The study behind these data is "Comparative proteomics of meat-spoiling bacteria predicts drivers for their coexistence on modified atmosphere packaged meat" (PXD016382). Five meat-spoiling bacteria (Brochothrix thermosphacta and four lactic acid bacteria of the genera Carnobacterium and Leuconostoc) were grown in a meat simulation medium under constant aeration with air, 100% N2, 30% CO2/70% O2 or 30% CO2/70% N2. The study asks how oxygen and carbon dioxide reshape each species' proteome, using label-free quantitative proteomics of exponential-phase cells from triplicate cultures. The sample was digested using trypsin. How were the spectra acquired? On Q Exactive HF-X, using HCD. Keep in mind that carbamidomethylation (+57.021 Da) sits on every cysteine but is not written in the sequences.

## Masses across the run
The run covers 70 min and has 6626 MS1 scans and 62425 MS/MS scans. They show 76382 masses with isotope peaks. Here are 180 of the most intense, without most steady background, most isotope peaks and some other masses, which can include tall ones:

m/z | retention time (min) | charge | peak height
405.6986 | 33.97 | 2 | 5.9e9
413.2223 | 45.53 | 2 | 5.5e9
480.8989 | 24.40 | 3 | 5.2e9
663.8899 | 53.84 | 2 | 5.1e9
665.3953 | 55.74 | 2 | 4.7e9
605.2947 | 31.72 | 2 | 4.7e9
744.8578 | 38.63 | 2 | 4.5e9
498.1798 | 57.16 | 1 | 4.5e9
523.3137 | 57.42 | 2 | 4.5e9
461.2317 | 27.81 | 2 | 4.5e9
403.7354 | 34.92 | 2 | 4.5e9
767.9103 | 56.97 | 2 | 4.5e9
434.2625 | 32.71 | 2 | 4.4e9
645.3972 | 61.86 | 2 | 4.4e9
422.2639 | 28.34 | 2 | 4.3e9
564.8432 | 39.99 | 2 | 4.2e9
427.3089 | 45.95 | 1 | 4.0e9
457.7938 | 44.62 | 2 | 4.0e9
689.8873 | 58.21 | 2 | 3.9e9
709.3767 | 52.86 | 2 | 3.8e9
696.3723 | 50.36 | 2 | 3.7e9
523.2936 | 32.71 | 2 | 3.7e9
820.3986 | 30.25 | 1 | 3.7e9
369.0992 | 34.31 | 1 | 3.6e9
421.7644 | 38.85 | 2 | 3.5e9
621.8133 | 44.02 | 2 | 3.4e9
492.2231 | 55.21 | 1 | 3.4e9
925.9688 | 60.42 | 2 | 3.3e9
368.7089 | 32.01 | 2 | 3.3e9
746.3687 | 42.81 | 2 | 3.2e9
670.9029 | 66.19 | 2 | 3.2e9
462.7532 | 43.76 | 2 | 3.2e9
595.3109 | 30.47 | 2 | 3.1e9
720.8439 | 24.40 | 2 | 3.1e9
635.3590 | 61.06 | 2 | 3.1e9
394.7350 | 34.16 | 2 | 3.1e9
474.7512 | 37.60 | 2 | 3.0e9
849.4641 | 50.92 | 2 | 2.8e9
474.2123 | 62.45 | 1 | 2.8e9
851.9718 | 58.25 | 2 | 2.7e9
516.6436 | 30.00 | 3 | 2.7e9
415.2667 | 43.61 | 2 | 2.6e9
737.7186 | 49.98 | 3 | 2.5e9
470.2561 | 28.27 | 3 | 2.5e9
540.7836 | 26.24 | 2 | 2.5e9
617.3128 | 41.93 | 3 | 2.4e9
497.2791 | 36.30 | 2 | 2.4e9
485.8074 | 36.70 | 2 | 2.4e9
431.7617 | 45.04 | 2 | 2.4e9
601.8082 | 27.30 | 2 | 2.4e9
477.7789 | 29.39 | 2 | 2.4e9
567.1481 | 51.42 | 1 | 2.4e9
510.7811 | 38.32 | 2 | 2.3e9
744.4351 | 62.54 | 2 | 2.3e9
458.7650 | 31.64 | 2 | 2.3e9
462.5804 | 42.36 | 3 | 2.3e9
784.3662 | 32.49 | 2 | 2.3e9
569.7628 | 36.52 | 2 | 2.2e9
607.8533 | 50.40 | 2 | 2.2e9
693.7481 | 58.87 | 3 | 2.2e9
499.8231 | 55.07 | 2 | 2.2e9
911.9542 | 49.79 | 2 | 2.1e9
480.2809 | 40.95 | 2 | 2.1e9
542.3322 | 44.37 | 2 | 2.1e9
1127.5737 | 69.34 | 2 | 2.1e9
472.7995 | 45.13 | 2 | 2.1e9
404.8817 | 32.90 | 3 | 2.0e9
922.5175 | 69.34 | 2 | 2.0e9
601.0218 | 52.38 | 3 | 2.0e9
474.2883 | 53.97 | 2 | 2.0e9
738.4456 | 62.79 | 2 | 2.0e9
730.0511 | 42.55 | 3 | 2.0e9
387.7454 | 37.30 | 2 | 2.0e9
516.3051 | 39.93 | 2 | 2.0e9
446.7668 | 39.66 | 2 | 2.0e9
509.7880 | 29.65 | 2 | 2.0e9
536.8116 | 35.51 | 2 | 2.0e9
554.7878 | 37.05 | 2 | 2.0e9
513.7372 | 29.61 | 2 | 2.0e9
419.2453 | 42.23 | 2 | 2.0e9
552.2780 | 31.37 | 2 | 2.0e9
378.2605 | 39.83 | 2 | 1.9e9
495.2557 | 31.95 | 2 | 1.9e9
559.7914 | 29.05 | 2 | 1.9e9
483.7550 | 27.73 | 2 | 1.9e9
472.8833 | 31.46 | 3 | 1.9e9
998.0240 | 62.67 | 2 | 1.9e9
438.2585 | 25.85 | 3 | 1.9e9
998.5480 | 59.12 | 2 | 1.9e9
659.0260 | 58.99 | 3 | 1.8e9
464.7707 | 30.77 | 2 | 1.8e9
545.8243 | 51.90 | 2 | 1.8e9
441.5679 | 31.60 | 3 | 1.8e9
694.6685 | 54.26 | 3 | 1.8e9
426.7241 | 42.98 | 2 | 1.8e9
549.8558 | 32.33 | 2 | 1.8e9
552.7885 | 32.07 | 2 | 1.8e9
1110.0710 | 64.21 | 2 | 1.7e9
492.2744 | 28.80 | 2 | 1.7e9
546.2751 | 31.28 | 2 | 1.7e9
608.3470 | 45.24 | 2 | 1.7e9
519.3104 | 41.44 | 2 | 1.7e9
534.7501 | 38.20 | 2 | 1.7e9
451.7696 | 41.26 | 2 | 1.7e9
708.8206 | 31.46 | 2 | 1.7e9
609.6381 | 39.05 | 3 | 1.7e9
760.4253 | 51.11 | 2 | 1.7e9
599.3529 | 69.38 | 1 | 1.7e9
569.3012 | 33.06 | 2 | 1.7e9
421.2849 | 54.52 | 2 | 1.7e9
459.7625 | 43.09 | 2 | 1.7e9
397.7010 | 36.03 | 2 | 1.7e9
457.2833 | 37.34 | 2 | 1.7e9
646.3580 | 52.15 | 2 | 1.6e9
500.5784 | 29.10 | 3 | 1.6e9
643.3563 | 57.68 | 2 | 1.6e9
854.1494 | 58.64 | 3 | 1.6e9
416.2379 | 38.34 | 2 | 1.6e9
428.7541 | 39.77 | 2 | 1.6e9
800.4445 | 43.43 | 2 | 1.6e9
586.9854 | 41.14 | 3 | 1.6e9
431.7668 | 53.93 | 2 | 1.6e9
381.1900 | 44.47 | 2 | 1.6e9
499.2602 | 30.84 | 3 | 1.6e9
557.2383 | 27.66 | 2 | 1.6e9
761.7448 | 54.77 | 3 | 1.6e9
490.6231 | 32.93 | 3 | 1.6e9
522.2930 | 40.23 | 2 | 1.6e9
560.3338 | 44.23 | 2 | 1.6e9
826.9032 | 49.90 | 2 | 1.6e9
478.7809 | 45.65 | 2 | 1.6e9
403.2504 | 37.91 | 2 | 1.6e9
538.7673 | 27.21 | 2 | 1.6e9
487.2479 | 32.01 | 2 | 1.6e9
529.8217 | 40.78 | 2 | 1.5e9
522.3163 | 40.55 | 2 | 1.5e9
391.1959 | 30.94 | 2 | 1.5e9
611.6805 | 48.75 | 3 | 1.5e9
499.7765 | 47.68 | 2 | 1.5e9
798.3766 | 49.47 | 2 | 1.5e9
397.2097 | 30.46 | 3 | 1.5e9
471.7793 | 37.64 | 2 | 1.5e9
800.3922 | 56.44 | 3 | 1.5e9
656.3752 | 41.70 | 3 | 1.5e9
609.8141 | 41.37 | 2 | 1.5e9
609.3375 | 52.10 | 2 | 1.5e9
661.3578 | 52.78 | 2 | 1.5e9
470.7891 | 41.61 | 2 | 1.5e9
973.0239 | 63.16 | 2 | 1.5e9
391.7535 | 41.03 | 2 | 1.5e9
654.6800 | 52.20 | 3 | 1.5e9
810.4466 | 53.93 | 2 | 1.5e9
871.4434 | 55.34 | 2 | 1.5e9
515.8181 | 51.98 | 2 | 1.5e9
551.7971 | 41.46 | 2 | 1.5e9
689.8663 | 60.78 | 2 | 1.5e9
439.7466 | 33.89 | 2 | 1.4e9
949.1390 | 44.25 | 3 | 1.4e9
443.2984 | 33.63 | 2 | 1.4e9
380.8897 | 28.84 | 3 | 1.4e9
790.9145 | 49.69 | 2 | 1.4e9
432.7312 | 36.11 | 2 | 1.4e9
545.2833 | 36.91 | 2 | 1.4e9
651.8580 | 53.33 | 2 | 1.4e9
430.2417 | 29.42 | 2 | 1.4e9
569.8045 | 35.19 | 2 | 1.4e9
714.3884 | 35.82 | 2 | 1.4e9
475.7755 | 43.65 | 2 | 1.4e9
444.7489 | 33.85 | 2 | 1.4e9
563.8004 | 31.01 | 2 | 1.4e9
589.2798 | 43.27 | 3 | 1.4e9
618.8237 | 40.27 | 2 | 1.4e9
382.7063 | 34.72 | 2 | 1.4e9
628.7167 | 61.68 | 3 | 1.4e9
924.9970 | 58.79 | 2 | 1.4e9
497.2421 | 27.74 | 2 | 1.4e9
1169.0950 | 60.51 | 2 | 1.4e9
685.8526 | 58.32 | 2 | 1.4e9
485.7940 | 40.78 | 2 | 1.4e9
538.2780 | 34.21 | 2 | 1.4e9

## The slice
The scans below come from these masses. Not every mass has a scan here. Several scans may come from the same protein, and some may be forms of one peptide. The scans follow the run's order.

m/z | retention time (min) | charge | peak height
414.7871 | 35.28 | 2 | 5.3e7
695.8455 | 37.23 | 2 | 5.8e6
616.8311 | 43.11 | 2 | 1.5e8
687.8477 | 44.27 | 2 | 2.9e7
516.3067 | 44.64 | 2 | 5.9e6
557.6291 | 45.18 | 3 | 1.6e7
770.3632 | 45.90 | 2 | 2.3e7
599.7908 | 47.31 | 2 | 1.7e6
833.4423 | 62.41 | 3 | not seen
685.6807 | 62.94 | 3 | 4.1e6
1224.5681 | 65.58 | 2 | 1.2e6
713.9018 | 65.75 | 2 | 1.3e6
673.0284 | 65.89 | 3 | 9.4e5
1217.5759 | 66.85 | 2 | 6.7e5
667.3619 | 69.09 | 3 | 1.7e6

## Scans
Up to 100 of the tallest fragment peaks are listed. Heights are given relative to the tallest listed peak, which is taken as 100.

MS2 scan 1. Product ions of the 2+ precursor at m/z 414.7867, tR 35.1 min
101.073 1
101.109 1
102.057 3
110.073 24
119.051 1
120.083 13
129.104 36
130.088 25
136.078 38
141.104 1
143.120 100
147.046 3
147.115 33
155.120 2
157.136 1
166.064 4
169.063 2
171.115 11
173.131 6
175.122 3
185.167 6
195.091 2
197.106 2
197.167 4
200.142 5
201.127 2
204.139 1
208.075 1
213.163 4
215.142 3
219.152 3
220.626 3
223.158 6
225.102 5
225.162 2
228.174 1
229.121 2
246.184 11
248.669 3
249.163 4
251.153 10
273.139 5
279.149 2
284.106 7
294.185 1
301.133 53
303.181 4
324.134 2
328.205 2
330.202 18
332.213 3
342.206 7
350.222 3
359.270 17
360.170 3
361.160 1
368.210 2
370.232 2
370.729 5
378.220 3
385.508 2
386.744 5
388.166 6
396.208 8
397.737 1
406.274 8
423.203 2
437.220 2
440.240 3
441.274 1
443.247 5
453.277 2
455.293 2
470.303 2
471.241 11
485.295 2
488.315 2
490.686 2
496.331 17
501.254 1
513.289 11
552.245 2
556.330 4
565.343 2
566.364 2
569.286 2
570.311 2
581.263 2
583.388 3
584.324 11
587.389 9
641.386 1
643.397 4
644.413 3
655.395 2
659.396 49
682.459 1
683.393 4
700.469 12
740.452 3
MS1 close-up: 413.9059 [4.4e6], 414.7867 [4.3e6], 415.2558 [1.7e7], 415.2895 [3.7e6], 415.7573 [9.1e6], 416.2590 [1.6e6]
Interpretation: KIVELVK
Match probability: 0.70
Could also be: KLVELVK (prob. 0.30)
The I/L forms fit the peaks equally well.
Source protein: Alpha-1-antiproteinase (SERPINA1, P34955, Bos taurus), a common contaminant
Peak identities, taking the likeliest candidate: y1 = 147.12, y2 = 246.18, y3 = 359.27, y4 = 488.32, y5 = 587.39, y6 = 700.47, b4 = 470.30, b5 = 583.39, b6 = 682.46, y1-H2O = 129.10, y1-NH3 = 130.09, y2-H2O = 228.17, b2-NH3 = 225.16, b4-NH3 = 453.28, b5-NH3 = 566.36, a1 = 101.11, p-NH3²⁺ = 406.27, imm. E = 102.06

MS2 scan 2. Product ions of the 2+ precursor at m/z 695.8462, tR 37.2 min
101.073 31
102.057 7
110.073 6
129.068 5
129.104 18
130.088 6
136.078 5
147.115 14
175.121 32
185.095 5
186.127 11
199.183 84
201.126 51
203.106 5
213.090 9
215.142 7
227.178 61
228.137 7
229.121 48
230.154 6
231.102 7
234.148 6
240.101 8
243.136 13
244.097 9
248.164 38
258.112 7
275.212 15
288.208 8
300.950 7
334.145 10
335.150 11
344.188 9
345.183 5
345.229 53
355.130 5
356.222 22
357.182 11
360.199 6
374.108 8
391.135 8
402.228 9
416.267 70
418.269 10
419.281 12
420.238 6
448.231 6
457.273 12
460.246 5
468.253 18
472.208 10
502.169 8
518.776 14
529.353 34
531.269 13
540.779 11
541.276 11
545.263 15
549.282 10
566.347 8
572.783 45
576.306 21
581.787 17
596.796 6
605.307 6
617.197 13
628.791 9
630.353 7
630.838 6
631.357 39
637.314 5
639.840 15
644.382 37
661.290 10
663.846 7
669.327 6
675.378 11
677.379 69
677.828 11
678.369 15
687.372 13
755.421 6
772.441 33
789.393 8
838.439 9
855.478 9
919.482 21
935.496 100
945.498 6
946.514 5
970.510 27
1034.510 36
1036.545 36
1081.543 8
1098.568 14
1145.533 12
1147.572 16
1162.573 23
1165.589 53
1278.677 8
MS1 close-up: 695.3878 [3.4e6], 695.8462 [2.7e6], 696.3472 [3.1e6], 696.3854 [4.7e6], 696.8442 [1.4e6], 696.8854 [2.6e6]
Interpretation: VEQDM(ox)QDIAGLR
Match probability: 0.99
Source protein: GTP pyrophosphokinase family protein (RAK27_07550, A0AAW9K8B3)
Peak identities: y1 = 175.12, y2 = 288.21, y3 = 345.23, y4 = 416.27, y5 = 529.35, y6 = 644.38, y7 = 772.44, y8 = 919.48, y8²⁺ = 460.25, y9 = 1034.51, y10 = 1162.57, y10²⁺ = 581.79, b2 = 229.12, b3 = 357.18, b4 = 472.21, y7-NH3 = 755.42, y8-CH4SO = 855.48, y9-CH4SO = 970.51, y10-CH4SO = 1098.57, y10-NH3 = 1145.53, y10-H2O²⁺ = 572.78, a2 = 201.13, p-CH4SO²⁺ = 663.85, int(QDM(ox)) = 391.14, imm. Q = 101.07, imm. E = 102.06
Probably co-isolated: ILETPYVGEDKK, 2+, precursor 696.38. Ions: y1 = 147.12, b2 = 227.18, y2 = 275.21, b3 = 356.22, b4 = 457.27, y5 = 576.31, y6 = 675.38, y7 = 838.44, y8 = 935.50, y9 = 1036.55, y10 = 1165.59, y11 = 1278.68

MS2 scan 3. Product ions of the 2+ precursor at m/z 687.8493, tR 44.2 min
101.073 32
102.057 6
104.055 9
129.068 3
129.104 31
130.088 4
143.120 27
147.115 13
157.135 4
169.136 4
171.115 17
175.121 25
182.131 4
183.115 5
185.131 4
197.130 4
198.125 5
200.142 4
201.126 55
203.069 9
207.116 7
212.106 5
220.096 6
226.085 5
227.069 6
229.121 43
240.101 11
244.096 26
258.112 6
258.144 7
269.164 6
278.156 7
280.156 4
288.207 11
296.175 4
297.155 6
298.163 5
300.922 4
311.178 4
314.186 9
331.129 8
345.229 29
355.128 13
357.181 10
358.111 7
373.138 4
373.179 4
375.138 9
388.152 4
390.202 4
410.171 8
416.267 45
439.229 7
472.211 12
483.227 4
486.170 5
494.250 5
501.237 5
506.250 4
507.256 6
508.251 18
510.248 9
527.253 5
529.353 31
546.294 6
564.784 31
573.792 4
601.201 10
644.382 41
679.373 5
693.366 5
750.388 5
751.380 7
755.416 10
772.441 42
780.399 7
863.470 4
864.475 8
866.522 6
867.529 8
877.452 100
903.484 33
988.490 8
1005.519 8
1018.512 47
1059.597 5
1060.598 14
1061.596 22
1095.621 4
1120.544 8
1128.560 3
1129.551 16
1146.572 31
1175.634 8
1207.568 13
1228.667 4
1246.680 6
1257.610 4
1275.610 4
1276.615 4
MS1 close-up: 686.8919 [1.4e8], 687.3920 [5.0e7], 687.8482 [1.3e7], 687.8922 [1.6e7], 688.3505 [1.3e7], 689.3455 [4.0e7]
Against scan 2, this peptide measures about 15.99 Da lighter. Recurring here: that scan's b4, y1, y2, y3, y4, y5, y6 and y7. Shifted by that mass, divided by the ion's charge: scan 2's y8 to 903.48, y9 to 1018.51, y10 to 1146.57, y10²⁺ to 573.79.
Interpretation: VEQDMQDIAGLR
Match probability: 0.99
Source protein: GTP pyrophosphokinase family protein (RAK27_07550, A0AAW9K8B3)
Peak identities: y1 = 175.12, y2 = 288.21, y3 = 345.23, y4 = 416.27, y5 = 529.35, y6 = 644.38, y7 = 772.44, y8 = 903.48, y9 = 1018.51, y10 = 1146.57, y10²⁺ = 573.79, y11 = 1275.61, b2 = 229.12, b3 = 357.18, b4 = 472.21, y7-NH3 = 755.42, y10-H2O = 1128.56, y10-NH3 = 1129.55, y10-H2O²⁺ = 564.78, y11-H2O = 1257.61, a2 = 201.13, int(AG) = 129.07, int(GL-CO) = 143.12, int(IA-CO) = 157.14, int(GL) = 171.12, int(IA) = 185.13, int(EQ-H2O) = 240.10, int(QD) = 244.10, int(EQ) = 258.11, int(EQD-H2O) = 355.13, int(EQD) = 373.14, int(QDM) = 375.14, imm. Q = 101.07, imm. E = 102.06, imm. M = 104.06, y11 isotope = 1276.62

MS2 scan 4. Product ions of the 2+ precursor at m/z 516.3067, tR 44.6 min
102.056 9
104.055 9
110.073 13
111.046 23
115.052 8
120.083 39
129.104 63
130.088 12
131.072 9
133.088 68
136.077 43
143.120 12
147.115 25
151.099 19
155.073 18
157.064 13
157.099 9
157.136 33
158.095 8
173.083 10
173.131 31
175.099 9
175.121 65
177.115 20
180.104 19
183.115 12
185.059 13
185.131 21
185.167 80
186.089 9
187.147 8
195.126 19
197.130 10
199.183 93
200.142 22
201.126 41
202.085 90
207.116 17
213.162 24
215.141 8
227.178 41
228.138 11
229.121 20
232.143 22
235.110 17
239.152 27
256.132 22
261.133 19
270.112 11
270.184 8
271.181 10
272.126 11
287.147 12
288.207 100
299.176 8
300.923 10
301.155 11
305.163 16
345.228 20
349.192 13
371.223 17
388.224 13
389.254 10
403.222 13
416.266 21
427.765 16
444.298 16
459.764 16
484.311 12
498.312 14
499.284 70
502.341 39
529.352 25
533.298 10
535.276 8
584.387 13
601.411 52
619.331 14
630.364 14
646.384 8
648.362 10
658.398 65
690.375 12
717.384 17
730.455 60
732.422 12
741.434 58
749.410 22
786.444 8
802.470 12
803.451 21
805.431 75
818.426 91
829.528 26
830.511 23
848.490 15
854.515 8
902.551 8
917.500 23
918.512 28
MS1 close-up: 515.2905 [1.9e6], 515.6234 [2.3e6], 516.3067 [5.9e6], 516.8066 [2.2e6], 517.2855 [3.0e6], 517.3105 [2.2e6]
Interpretation: ILM(ox)EIQIR
Match probability: 0.99
Source protein: GTP pyrophosphokinase family protein (RAK27_07550, A0AAW9K8B3)
Peak identities: y1 = 175.12, y2 = 288.21, y3 = 416.27, y4 = 529.35, y5 = 658.40, y6 = 805.43, y6²⁺ = 403.22, y7 = 918.51, y7²⁺ = 459.76, b2 = 227.18, y1-NH3 = 158.10, y2-NH3 = 271.18, y6-CH4SO = 741.43, y6-CH4SO²⁺ = 371.22, y7-CH4SO = 854.52, y7-CH4SO²⁺ = 427.77, a2 = 199.18, imm. E = 102.06, imm. M = 104.06

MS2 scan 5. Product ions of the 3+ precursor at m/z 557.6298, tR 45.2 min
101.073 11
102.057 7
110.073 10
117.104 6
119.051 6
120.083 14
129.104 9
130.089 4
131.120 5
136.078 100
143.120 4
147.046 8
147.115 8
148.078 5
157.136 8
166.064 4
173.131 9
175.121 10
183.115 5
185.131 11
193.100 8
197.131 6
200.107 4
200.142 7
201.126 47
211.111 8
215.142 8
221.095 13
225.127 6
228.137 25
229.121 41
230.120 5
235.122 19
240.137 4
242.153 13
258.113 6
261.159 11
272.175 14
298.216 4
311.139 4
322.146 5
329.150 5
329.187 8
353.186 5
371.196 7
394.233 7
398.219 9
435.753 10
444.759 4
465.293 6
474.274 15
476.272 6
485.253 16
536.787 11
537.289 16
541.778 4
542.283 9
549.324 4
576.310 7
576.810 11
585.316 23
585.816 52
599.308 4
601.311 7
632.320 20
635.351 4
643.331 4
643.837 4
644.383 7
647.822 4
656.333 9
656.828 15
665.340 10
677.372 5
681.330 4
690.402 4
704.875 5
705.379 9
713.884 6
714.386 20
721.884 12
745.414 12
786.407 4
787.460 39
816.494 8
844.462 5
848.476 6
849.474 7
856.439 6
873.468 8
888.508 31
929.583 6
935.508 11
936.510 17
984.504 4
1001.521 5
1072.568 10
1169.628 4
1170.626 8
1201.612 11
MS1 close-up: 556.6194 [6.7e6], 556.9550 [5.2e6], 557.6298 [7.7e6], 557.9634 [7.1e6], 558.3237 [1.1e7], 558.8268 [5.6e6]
Interpretation: VEIQEAQQLFSHNK
Match probability: 0.99
Source protein: GTP pyrophosphokinase family protein (RAK27_07550, A0AAW9K8B3)
Peak identities: y1 = 147.12, y2 = 261.16, y3 = 398.22, y4 = 485.25, y5 = 632.32, y6 = 745.41, y7 = 873.47, y8 = 1001.52, y9 = 1072.57, y9²⁺ = 536.79, y10 = 1201.61, y10²⁺ = 601.31, y11²⁺ = 665.34, y12²⁺ = 721.88, y13²⁺ = 786.41, b2 = 229.12, b5 = 599.31, y1-H2O = 129.10, y1-NH3 = 130.09, y7-NH3 = 856.44, y8-NH3 = 984.50, y11-H2O²⁺ = 656.33, y11-NH3²⁺ = 656.83, b2-H2O = 211.11, a2 = 201.13, int(QEA-H2O) = 311.14, int(QEA) = 329.15, int(EIQ-H2O) = 353.19, int(EIQ) = 371.20, imm. Q = 101.07, imm. E = 102.06, imm. H = 110.07, imm. F = 120.08
Probably co-isolated: VQTPTLAMVR, 2+, precursor 558.32. Ions: y1 = 175.12, b2 = 228.14, b3 = 329.19, y4 = 476.27, y6 = 690.40, y7 = 787.46, y8 = 888.51

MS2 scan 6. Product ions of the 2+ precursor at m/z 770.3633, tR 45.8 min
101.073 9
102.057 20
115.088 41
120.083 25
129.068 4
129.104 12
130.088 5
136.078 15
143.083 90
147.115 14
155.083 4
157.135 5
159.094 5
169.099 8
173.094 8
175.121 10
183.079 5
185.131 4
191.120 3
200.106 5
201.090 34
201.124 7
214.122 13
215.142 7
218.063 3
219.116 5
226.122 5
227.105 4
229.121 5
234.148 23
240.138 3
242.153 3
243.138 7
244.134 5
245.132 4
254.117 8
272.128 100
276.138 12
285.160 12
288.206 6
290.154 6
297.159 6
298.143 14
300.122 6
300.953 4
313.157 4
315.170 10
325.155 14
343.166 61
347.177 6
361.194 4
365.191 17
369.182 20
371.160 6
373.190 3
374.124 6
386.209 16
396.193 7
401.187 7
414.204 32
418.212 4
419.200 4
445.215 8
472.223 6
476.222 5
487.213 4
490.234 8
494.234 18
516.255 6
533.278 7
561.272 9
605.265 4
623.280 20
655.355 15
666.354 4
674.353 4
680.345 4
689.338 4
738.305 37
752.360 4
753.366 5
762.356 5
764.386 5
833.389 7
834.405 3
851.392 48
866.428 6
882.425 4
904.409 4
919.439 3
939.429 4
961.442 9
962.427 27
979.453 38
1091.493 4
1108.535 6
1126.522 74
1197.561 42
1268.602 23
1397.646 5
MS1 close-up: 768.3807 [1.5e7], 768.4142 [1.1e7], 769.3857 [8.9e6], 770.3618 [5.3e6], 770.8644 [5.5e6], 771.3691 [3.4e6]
Interpretation: AAEAAFQLDEEMSK
Match probability: 0.99
Source protein: GTP pyrophosphokinase family protein (RAK27_07550, A0AAW9K8B3)
Peak identities: y1 = 147.12, y2 = 234.15, y3 = 365.19, y4 = 494.23, y5 = 623.28, y6 = 738.31, y7 = 851.39, y8 = 979.45, y8²⁺ = 490.23, y9 = 1126.52, y10 = 1197.56, y11 = 1268.60, y12 = 1397.65, b2 = 143.08, b3 = 272.13, b4 = 343.17, b5 = 414.20, b6 = 561.27, b7 = 689.34, y1-H2O = 129.10, y1-NH3 = 130.09, y3-H2O = 347.18, y4-H2O = 476.22, y5-H2O = 605.27, y7-H2O = 833.39, y8-H2O = 961.44, y8-NH3 = 962.43, b3-H2O = 254.12, b4-H2O = 325.16, b5-H2O = 396.19, a2 = 115.09, a3 = 244.13, a4 = 315.17, a5 = 386.21, a6 = 533.28, int(AE-CO) = 173.09, int(AE-H2O) = 183.08, int(AF-CO) = 191.12, int(AE) = 201.09, int(LD-CO) = 201.12, int(AF) = 219.12, int(LD) = 229.12, int(QL) = 242.15, int(FQ) = 276.14, int(AAF) = 290.15, int(DEE) = 374.12, int(AAFQ) = 418.21, int(EAAF) = 419.20, int(LDEE) = 487.21, imm. Q = 101.07, imm. E = 102.06, imm. F = 120.08

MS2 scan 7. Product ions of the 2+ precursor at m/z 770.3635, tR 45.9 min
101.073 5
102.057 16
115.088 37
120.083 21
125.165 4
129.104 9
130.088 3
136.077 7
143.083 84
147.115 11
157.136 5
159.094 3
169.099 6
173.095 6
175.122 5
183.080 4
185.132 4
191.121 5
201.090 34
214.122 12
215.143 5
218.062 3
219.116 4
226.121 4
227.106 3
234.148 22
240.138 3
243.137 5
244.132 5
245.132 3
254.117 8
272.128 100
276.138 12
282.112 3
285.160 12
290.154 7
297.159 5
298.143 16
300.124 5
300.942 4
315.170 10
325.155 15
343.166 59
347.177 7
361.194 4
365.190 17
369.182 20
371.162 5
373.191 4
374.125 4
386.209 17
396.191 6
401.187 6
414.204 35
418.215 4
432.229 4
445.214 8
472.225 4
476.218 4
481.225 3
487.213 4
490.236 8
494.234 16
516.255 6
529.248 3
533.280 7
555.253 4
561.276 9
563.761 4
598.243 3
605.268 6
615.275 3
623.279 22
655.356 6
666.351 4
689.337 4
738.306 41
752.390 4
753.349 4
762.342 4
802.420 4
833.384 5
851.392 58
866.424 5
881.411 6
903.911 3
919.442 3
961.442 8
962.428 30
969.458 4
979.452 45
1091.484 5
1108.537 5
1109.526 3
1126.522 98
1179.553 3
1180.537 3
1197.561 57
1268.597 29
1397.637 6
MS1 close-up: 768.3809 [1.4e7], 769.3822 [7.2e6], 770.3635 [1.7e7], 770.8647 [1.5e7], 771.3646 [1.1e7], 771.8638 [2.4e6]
The same precursor as scan 6 and at about the same time. Shared peaks include that scan's y5, y6, y7, y8, y9, y10, y11 and y12.
Interpretation: AAEAAFQLDEEMSK
Match probability: 0.99
Source protein: GTP pyrophosphokinase family protein (RAK27_07550, A0AAW9K8B3)
Peak identities: y1 = 147.12, y2 = 234.15, y3 = 365.19, y4 = 494.23, y5 = 623.28, y6 = 738.31, y7 = 851.39, y8 = 979.45, y9 = 1126.52, y9²⁺ = 563.76, y10 = 1197.56, y11 = 1268.60, y12 = 1397.64, b2 = 143.08, b3 = 272.13, b4 = 343.17, b5 = 414.20, b6 = 561.28, b7 = 689.34, b8 = 802.42, y1-H2O = 129.10, y1-NH3 = 130.09, y3-H2O = 347.18, y5-H2O = 605.27, y7-H2O = 833.38, y8-H2O = 961.44, y8-NH3 = 962.43, y8-H2O²⁺ = 481.23, y9-NH3²⁺ = 555.25, y10-H2O = 1179.55, y10-NH3 = 1180.54, b3-H2O = 254.12, b4-H2O = 325.16, b5-H2O = 396.19, a2 = 115.09, a3 = 244.13, a4 = 315.17, a5 = 386.21, a6 = 533.28, int(AE-CO) = 173.10, int(AE-H2O) = 183.08, int(AF-CO) = 191.12, int(AE) = 201.09, int(AF) = 219.12, int(FQ) = 276.14, int(AAF) = 290.15, int(DEE) = 374.13, int(AAFQ) = 418.22, int(LDEE) = 487.21, imm. Q = 101.07, imm. E = 102.06, imm. F = 120.08

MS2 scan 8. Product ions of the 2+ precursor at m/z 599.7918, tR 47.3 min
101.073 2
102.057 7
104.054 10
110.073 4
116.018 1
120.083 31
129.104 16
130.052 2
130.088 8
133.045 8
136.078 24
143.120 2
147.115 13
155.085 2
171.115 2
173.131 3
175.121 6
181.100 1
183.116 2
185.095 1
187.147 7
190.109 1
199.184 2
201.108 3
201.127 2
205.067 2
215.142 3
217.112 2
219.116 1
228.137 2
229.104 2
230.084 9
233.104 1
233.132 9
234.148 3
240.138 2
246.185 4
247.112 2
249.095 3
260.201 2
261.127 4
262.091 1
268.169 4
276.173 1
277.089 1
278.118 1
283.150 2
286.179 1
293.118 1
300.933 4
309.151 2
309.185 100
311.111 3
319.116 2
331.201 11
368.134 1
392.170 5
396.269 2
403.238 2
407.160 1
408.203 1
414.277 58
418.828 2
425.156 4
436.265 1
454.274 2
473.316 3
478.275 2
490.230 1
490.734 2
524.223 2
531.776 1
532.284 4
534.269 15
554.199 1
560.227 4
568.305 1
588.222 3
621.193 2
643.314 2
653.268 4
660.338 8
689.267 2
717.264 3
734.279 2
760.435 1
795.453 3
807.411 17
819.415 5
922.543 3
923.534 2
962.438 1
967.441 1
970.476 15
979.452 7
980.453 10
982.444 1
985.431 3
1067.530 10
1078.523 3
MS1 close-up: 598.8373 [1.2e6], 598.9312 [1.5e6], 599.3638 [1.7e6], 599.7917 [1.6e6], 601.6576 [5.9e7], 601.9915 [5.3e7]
Interpretation: MPYFQEIDR
Match probability: 0.99
Source protein: Glycoside hydrolase family 13 protein (RAK27_08040, A0AAW9JPM0)
Peak identities: y1 = 175.12, y3 = 403.24, y4 = 532.28, y5 = 660.34, y6 = 807.41, y7 = 970.48, y8 = 1067.53, y8²⁺ = 534.27, b2 = 229.10, b3 = 392.17, y5-NH3 = 643.31, a2 = 201.11, imm. Q = 101.07, imm. E = 102.06, imm. M = 104.05, imm. F = 120.08, imm. Y = 136.08

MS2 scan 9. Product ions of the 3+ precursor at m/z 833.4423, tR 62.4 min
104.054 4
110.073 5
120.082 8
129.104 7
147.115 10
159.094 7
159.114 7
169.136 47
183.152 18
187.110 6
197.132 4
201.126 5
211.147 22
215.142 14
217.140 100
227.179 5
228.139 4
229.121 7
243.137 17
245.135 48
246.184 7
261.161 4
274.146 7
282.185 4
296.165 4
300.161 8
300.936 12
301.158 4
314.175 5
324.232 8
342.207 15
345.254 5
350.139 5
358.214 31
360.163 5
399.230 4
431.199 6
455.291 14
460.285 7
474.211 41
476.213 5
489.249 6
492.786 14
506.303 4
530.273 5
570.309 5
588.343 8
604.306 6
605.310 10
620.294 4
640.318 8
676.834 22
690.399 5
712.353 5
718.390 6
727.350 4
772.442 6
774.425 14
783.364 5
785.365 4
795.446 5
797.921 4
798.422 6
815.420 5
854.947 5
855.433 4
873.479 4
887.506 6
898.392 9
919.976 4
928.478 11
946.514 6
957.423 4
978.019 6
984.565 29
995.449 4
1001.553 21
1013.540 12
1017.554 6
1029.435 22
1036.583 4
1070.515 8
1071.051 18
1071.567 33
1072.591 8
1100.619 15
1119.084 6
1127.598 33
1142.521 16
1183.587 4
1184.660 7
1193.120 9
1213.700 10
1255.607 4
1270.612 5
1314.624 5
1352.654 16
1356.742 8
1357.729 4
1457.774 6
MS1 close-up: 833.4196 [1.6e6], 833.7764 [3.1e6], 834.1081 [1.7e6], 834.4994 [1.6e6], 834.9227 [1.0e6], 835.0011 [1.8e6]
Interpretation: IMLDAVFNHTGDISPLWQDVVK
Match probability: 0.99
Source protein: Glycoside hydrolase family 13 protein (RAK27_08040, A0AAW9JPM0)
Peak identities: y1 = 147.12, y2 = 246.18, y3 = 345.25, y4 = 460.29, y5 = 588.34, y6 = 774.43, y7 = 887.51, y8 = 984.57, y8²⁺ = 492.79, y10 = 1184.66, y12 = 1356.74, y13 = 1457.77, y14²⁺ = 797.92, y15²⁺ = 854.95, y16²⁺ = 928.48, y17²⁺ = 978.02, y18²⁺ = 1013.54, y19²⁺ = 1071.05, y20²⁺ = 1127.60, y21²⁺ = 1193.12, b2 = 245.14, b3 = 358.21, b12 = 1314.62, y1-H2O = 129.10, y16-NH3²⁺ = 919.98, y20-NH3²⁺ = 1119.08, a2 = 217.14, int(PL-CO) = 183.15, int(IS) = 201.13, int(PL) = 211.15, int(LD) = 229.12, int(LDA) = 300.16, int(DVV) = 314.18, int(MLD) = 360.16, int(LDAV) = 399.23, int(MLDA) = 431.20, int(PLWQD) = 640.32, imm. M = 104.05, imm. H = 110.07, imm. F = 120.08, imm. W = 159.09, y14²⁺ isotope = 798.42

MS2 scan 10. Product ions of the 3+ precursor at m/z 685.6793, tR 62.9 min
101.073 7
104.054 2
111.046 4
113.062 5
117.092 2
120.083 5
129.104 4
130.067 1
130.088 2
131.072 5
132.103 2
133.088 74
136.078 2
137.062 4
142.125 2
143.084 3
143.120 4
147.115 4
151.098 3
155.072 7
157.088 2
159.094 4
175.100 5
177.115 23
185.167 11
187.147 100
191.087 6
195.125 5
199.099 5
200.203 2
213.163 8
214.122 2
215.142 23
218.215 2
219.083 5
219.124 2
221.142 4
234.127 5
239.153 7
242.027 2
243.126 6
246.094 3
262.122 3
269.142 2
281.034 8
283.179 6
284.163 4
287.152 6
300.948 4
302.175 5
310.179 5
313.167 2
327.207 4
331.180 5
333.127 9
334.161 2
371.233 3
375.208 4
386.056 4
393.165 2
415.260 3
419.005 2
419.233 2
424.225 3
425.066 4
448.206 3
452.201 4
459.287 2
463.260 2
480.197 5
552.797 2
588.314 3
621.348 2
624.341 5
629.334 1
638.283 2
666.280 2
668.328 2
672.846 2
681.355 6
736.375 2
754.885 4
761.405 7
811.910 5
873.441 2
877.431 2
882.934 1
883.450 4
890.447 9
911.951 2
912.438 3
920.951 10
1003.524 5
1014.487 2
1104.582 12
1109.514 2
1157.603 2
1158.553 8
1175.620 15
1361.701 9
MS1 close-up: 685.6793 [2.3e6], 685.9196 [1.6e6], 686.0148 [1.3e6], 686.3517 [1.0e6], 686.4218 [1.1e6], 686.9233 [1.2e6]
Interpretation: TLSMNFWATIEHSLNYK
Match probability: 0.99
Source protein: GTP pyrophosphokinase family protein (RAK27_07550, A0AAW9K8B3)
Peak identities: y1 = 147.12, y2 = 310.18, y3 = 424.23, y5 = 624.34, y6 = 761.41, y7 = 890.45, y8 = 1003.52, y9 = 1104.58, y9²⁺ = 552.80, y10 = 1175.62, y10²⁺ = 588.31, y11 = 1361.70, y11²⁺ = 681.36, y12²⁺ = 754.89, y13²⁺ = 811.91, y14²⁺ = 877.43, y15²⁺ = 920.95, b2 = 215.14, b3 = 302.18, y1-H2O = 129.10, y1-NH3 = 130.09, y10-H2O = 1157.60, y11-NH3²⁺ = 672.85, y15-H2O²⁺ = 911.95, y15-NH3²⁺ = 912.44, b3-H2O = 284.16, a2 = 187.15, int(SM-CO) = 191.09, int(SM) = 219.08, int(NF-CO) = 234.13, int(MN) = 246.09, int(NF) = 262.12, int(SMN) = 333.13, int(FW) = 334.16, int(MNF) = 393.17, int(NFW) = 448.21, int(SMNF) = 480.20, imm. M = 104.05, imm. F = 120.08, imm. Y = 136.08, imm. W = 159.09

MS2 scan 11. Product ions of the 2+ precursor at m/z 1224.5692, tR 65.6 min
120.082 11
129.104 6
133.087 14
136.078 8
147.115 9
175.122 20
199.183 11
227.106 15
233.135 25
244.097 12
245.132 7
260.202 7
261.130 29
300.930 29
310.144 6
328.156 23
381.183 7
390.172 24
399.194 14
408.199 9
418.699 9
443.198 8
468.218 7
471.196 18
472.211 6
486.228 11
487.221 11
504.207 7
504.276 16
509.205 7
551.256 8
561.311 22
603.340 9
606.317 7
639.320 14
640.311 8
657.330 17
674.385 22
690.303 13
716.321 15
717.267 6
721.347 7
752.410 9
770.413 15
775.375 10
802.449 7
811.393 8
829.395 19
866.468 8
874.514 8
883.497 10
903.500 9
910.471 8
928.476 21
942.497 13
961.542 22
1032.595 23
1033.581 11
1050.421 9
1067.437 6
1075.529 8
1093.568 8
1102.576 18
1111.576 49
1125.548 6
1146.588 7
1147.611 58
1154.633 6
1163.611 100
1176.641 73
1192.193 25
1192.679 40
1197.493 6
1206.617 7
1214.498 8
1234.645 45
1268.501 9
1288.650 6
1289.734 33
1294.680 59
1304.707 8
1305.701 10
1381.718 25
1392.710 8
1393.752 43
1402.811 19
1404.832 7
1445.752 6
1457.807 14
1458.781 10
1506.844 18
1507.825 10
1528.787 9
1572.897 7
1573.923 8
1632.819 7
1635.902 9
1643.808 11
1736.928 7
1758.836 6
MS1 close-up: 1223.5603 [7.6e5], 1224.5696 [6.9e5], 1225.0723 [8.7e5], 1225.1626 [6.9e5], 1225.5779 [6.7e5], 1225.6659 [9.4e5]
Interpretation: M(ox)IENWDDFFAPYTQAVDELK
Match probability: 0.99
Source protein: GTP pyrophosphokinase family protein (RAK27_07550, A0AAW9K8B3)
Peak identities: y1 = 147.12, y2 = 260.20, y4 = 504.28, y5 = 603.34, y6 = 674.39, y7 = 802.45, y8 = 903.50, y10 = 1163.61, y11 = 1234.65, y12 = 1381.72, y13 = 1528.79, y14 = 1643.81, y15 = 1758.84, b2 = 261.13, b3 = 390.17, b4 = 504.21, b5 = 690.30, b8 = 1067.44, b9 = 1214.50, y1-H2O = 129.10, y10-NH3 = 1146.59, b8-NH3 = 1050.42, b9-NH3 = 1197.49, b10-NH3 = 1268.50, a2 = 233.14, imm. F = 120.08, imm. Y = 136.08

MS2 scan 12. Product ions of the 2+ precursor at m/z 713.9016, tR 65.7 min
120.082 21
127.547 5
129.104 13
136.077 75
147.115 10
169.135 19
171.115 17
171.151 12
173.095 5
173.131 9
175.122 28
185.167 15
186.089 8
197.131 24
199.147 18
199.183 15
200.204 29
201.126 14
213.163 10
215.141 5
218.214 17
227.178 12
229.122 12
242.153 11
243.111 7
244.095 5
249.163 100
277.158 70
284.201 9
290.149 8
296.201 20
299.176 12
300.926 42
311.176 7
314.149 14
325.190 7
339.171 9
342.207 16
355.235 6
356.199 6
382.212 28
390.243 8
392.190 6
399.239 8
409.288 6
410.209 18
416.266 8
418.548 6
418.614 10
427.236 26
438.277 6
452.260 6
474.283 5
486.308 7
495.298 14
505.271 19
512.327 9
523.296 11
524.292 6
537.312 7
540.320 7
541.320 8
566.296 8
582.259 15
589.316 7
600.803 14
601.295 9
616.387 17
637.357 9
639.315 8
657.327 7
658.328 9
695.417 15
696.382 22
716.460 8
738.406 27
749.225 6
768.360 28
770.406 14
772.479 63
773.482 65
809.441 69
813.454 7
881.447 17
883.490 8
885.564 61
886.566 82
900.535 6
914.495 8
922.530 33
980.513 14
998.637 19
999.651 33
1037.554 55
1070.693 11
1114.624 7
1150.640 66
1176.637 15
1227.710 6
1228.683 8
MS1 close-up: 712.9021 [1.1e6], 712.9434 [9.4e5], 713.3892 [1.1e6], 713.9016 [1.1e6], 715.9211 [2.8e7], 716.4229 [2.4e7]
Interpretation: YLLDIATYWIR
Match probability: 0.99
Source protein: Glycoside hydrolase family 13 protein (RAK27_08040, A0AAW9JPM0)
Peak identities: y1 = 175.12, y3 = 474.28, y4 = 637.36, y5 = 738.41, y6 = 809.44, y7 = 922.53, y8 = 1037.55, y9 = 1150.64, b2 = 277.16, b3 = 390.24, b4 = 505.27, a2 = 249.16, int(LLD) = 342.21, imm. Y = 136.08
Probably co-isolated: LGANAILGVSIAVAR, 2+, precursor 712.94. Ions: b2 = 171.12, b3 = 242.15, b4 = 356.20, y4 = 416.27, b5 = 427.24, b6 = 540.32, y6 = 616.39, y8 = 772.48, y9 = 885.56

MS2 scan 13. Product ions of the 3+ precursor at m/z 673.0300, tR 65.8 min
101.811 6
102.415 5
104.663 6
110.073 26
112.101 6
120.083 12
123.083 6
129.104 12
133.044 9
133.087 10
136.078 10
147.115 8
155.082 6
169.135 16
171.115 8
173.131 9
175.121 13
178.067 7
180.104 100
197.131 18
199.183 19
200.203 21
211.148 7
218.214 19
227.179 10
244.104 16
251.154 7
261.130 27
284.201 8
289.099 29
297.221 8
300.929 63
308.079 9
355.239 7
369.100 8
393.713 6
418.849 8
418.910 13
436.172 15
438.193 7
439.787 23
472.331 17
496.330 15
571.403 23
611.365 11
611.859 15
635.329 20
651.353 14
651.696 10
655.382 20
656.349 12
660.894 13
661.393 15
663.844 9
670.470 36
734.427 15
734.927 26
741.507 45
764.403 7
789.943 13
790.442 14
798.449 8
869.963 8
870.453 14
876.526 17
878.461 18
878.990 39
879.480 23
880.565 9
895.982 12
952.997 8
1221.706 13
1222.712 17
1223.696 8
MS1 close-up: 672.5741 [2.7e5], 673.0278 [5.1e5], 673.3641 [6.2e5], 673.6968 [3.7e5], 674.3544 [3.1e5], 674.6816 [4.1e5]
Interpretation: IM(ox)CQFVDDIHAVVALLR picked at isotope +1
Match probability: 0.99
Source protein: GTP pyrophosphokinase family protein (RAK27_07550, A0AAW9K8B3)
Peak identities: y1 = 175.12, y4 = 472.33, y5 = 571.40, y6 = 670.47, y7 = 741.51, y8²⁺ = 439.79, y9²⁺ = 496.33, y11 = 1221.71, y11²⁺ = 611.37, y12²⁺ = 660.89, y13²⁺ = 734.43, y14²⁺ = 798.45, b2 = 261.13, y14-NH3²⁺ = 789.94, y15-NH3²⁺ = 869.96, b2-CH4SO = 197.13, int(VAL) = 284.20, int(CQF) = 436.17, imm. H = 110.07, imm. F = 120.08, imm. C(cam) = 133.04, y12²⁺ isotope = 661.39, y13²⁺ isotope = 734.93, y14-NH3²⁺ isotope = 790.44, y11 isotope = 1222.71

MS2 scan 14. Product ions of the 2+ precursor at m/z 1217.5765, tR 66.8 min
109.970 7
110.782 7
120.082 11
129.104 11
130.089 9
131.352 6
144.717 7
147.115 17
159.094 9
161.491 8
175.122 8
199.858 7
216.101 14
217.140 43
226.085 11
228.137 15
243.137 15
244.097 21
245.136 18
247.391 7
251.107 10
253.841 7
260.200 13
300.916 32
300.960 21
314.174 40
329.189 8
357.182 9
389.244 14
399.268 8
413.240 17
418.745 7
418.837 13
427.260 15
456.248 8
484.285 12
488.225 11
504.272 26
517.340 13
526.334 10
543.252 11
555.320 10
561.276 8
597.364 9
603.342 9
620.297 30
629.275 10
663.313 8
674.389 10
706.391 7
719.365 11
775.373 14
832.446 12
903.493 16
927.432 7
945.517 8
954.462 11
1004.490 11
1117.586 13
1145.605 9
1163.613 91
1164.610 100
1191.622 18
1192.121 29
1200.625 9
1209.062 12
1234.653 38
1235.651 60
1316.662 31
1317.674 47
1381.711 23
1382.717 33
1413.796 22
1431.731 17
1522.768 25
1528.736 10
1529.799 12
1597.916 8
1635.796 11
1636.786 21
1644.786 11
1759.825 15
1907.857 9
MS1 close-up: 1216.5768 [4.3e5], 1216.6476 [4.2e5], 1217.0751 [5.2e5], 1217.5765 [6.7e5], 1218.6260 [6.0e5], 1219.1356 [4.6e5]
Interpretation: MIENWDDFFAPYTQAVDELK picked at isotope +2
Match probability: 0.98
Source protein: GTP pyrophosphokinase family protein (RAK27_07550, A0AAW9K8B3)
Peak identities: y1 = 147.12, y2 = 260.20, y3 = 389.24, y4 = 504.27, y5 = 603.34, y6 = 674.39, y8 = 903.49, y10 = 1163.61, y11 = 1234.65, y12 = 1381.71, b2 = 245.14, b4 = 488.23, y1-H2O = 129.10, y1-NH3 = 130.09, y10-H2O = 1145.61, a2 = 217.14, int(IEN) = 357.18, int(PYTQA) = 561.28, imm. F = 120.08, imm. W = 159.09, y10 isotope = 1164.61, y11 isotope = 1235.65, y12 isotope = 1382.72

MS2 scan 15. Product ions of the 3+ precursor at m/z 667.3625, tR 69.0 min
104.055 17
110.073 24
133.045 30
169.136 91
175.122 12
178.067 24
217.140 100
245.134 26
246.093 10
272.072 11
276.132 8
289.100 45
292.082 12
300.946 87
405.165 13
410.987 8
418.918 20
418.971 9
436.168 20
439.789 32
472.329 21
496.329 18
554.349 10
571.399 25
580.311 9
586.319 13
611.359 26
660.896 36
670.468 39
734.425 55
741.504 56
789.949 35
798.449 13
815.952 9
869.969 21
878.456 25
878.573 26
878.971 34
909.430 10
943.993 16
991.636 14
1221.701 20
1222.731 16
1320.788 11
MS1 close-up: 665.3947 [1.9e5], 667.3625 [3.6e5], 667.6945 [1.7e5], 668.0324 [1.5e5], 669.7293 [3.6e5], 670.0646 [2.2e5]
Interpretation: IMCQFVDDIHAVVALLR
Match probability: 0.99
Source protein: GTP pyrophosphokinase family protein (RAK27_07550, A0AAW9K8B3)
Peak identities: y1 = 175.12, y4 = 472.33, y5 = 571.40, y6 = 670.47, y7 = 741.50, y8 = 878.57, y8²⁺ = 439.79, y9 = 991.64, y9²⁺ = 496.33, y11 = 1221.70, y11²⁺ = 611.36, y12 = 1320.79, y12²⁺ = 660.90, y13²⁺ = 734.43, y14²⁺ = 798.45, y15²⁺ = 878.46, y16²⁺ = 943.99, b2 = 245.13, b3 = 405.17, y14-NH3²⁺ = 789.95, y15-NH3²⁺ = 869.97, a2 = 217.14, int(CQ) = 289.10, int(MC) = 292.08, int(CQF) = 436.17, imm. M = 104.06, imm. H = 110.07, imm. C(cam) = 133.05

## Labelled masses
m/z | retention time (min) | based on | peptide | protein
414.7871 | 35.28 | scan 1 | KIVELVK (I or L uncertain) | SERPINA1 of Bos taurus, a contaminant
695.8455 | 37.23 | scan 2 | VEQDM(ox)QDIAGLR | GTP pyrophosphokinase family protein (A0AAW9K8B3)
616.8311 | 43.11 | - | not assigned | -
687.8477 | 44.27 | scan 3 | VEQDMQDIAGLR | GTP pyrophosphokinase family protein (A0AAW9K8B3)
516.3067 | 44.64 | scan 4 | ILM(ox)EIQIR | GTP pyrophosphokinase family protein (A0AAW9K8B3)
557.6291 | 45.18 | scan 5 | VEIQEAQQLFSHNK | GTP pyrophosphokinase family protein (A0AAW9K8B3)
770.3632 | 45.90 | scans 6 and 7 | AAEAAFQLDEEMSK | GTP pyrophosphokinase family protein (A0AAW9K8B3)
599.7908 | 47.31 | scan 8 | MPYFQEIDR | Glycoside hydrolase family 13 protein (A0AAW9JPM0)
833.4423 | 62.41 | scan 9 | IMLDAVFNHTGDISPLWQDVVK | Glycoside hydrolase family 13 protein (A0AAW9JPM0)
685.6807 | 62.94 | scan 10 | TLSMNFWATIEHSLNYK | GTP pyrophosphokinase family protein (A0AAW9K8B3)
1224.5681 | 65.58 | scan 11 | M(ox)IENWDDFFAPYTQAVDELK | GTP pyrophosphokinase family protein (A0AAW9K8B3)
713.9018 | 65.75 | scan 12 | YLLDIATYWIR | Glycoside hydrolase family 13 protein (A0AAW9JPM0)
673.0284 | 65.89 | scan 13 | IM(ox)CQFVDDIHAVVALLR picked at isotope +1 | GTP pyrophosphokinase family protein (A0AAW9K8B3)
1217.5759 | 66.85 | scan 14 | MIENWDDFFAPYTQAVDELK picked at isotope +2 | GTP pyrophosphokinase family protein (A0AAW9K8B3)
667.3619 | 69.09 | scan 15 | IMCQFVDDIHAVVALLR | GTP pyrophosphokinase family protein (A0AAW9K8B3)

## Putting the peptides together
- Scans 2, 3, 4, 5, 6, 7, 10, 11, 13, 14 and 15: 7 peptides of GTP pyrophosphokinase family protein (RAK27_07550, A0AAW9K8B3). These scans cover residues 1-20, 66-94, 136-160, 176-189 and 192-205 of its 217 residues.
- Scans 8, 9 and 12: 3 peptides of Glycoside hydrolase family 13 protein (RAK27_08040, A0AAW9JPM0). These scans cover residues 120-128, 243-264 and 320-330 of its 592 residues.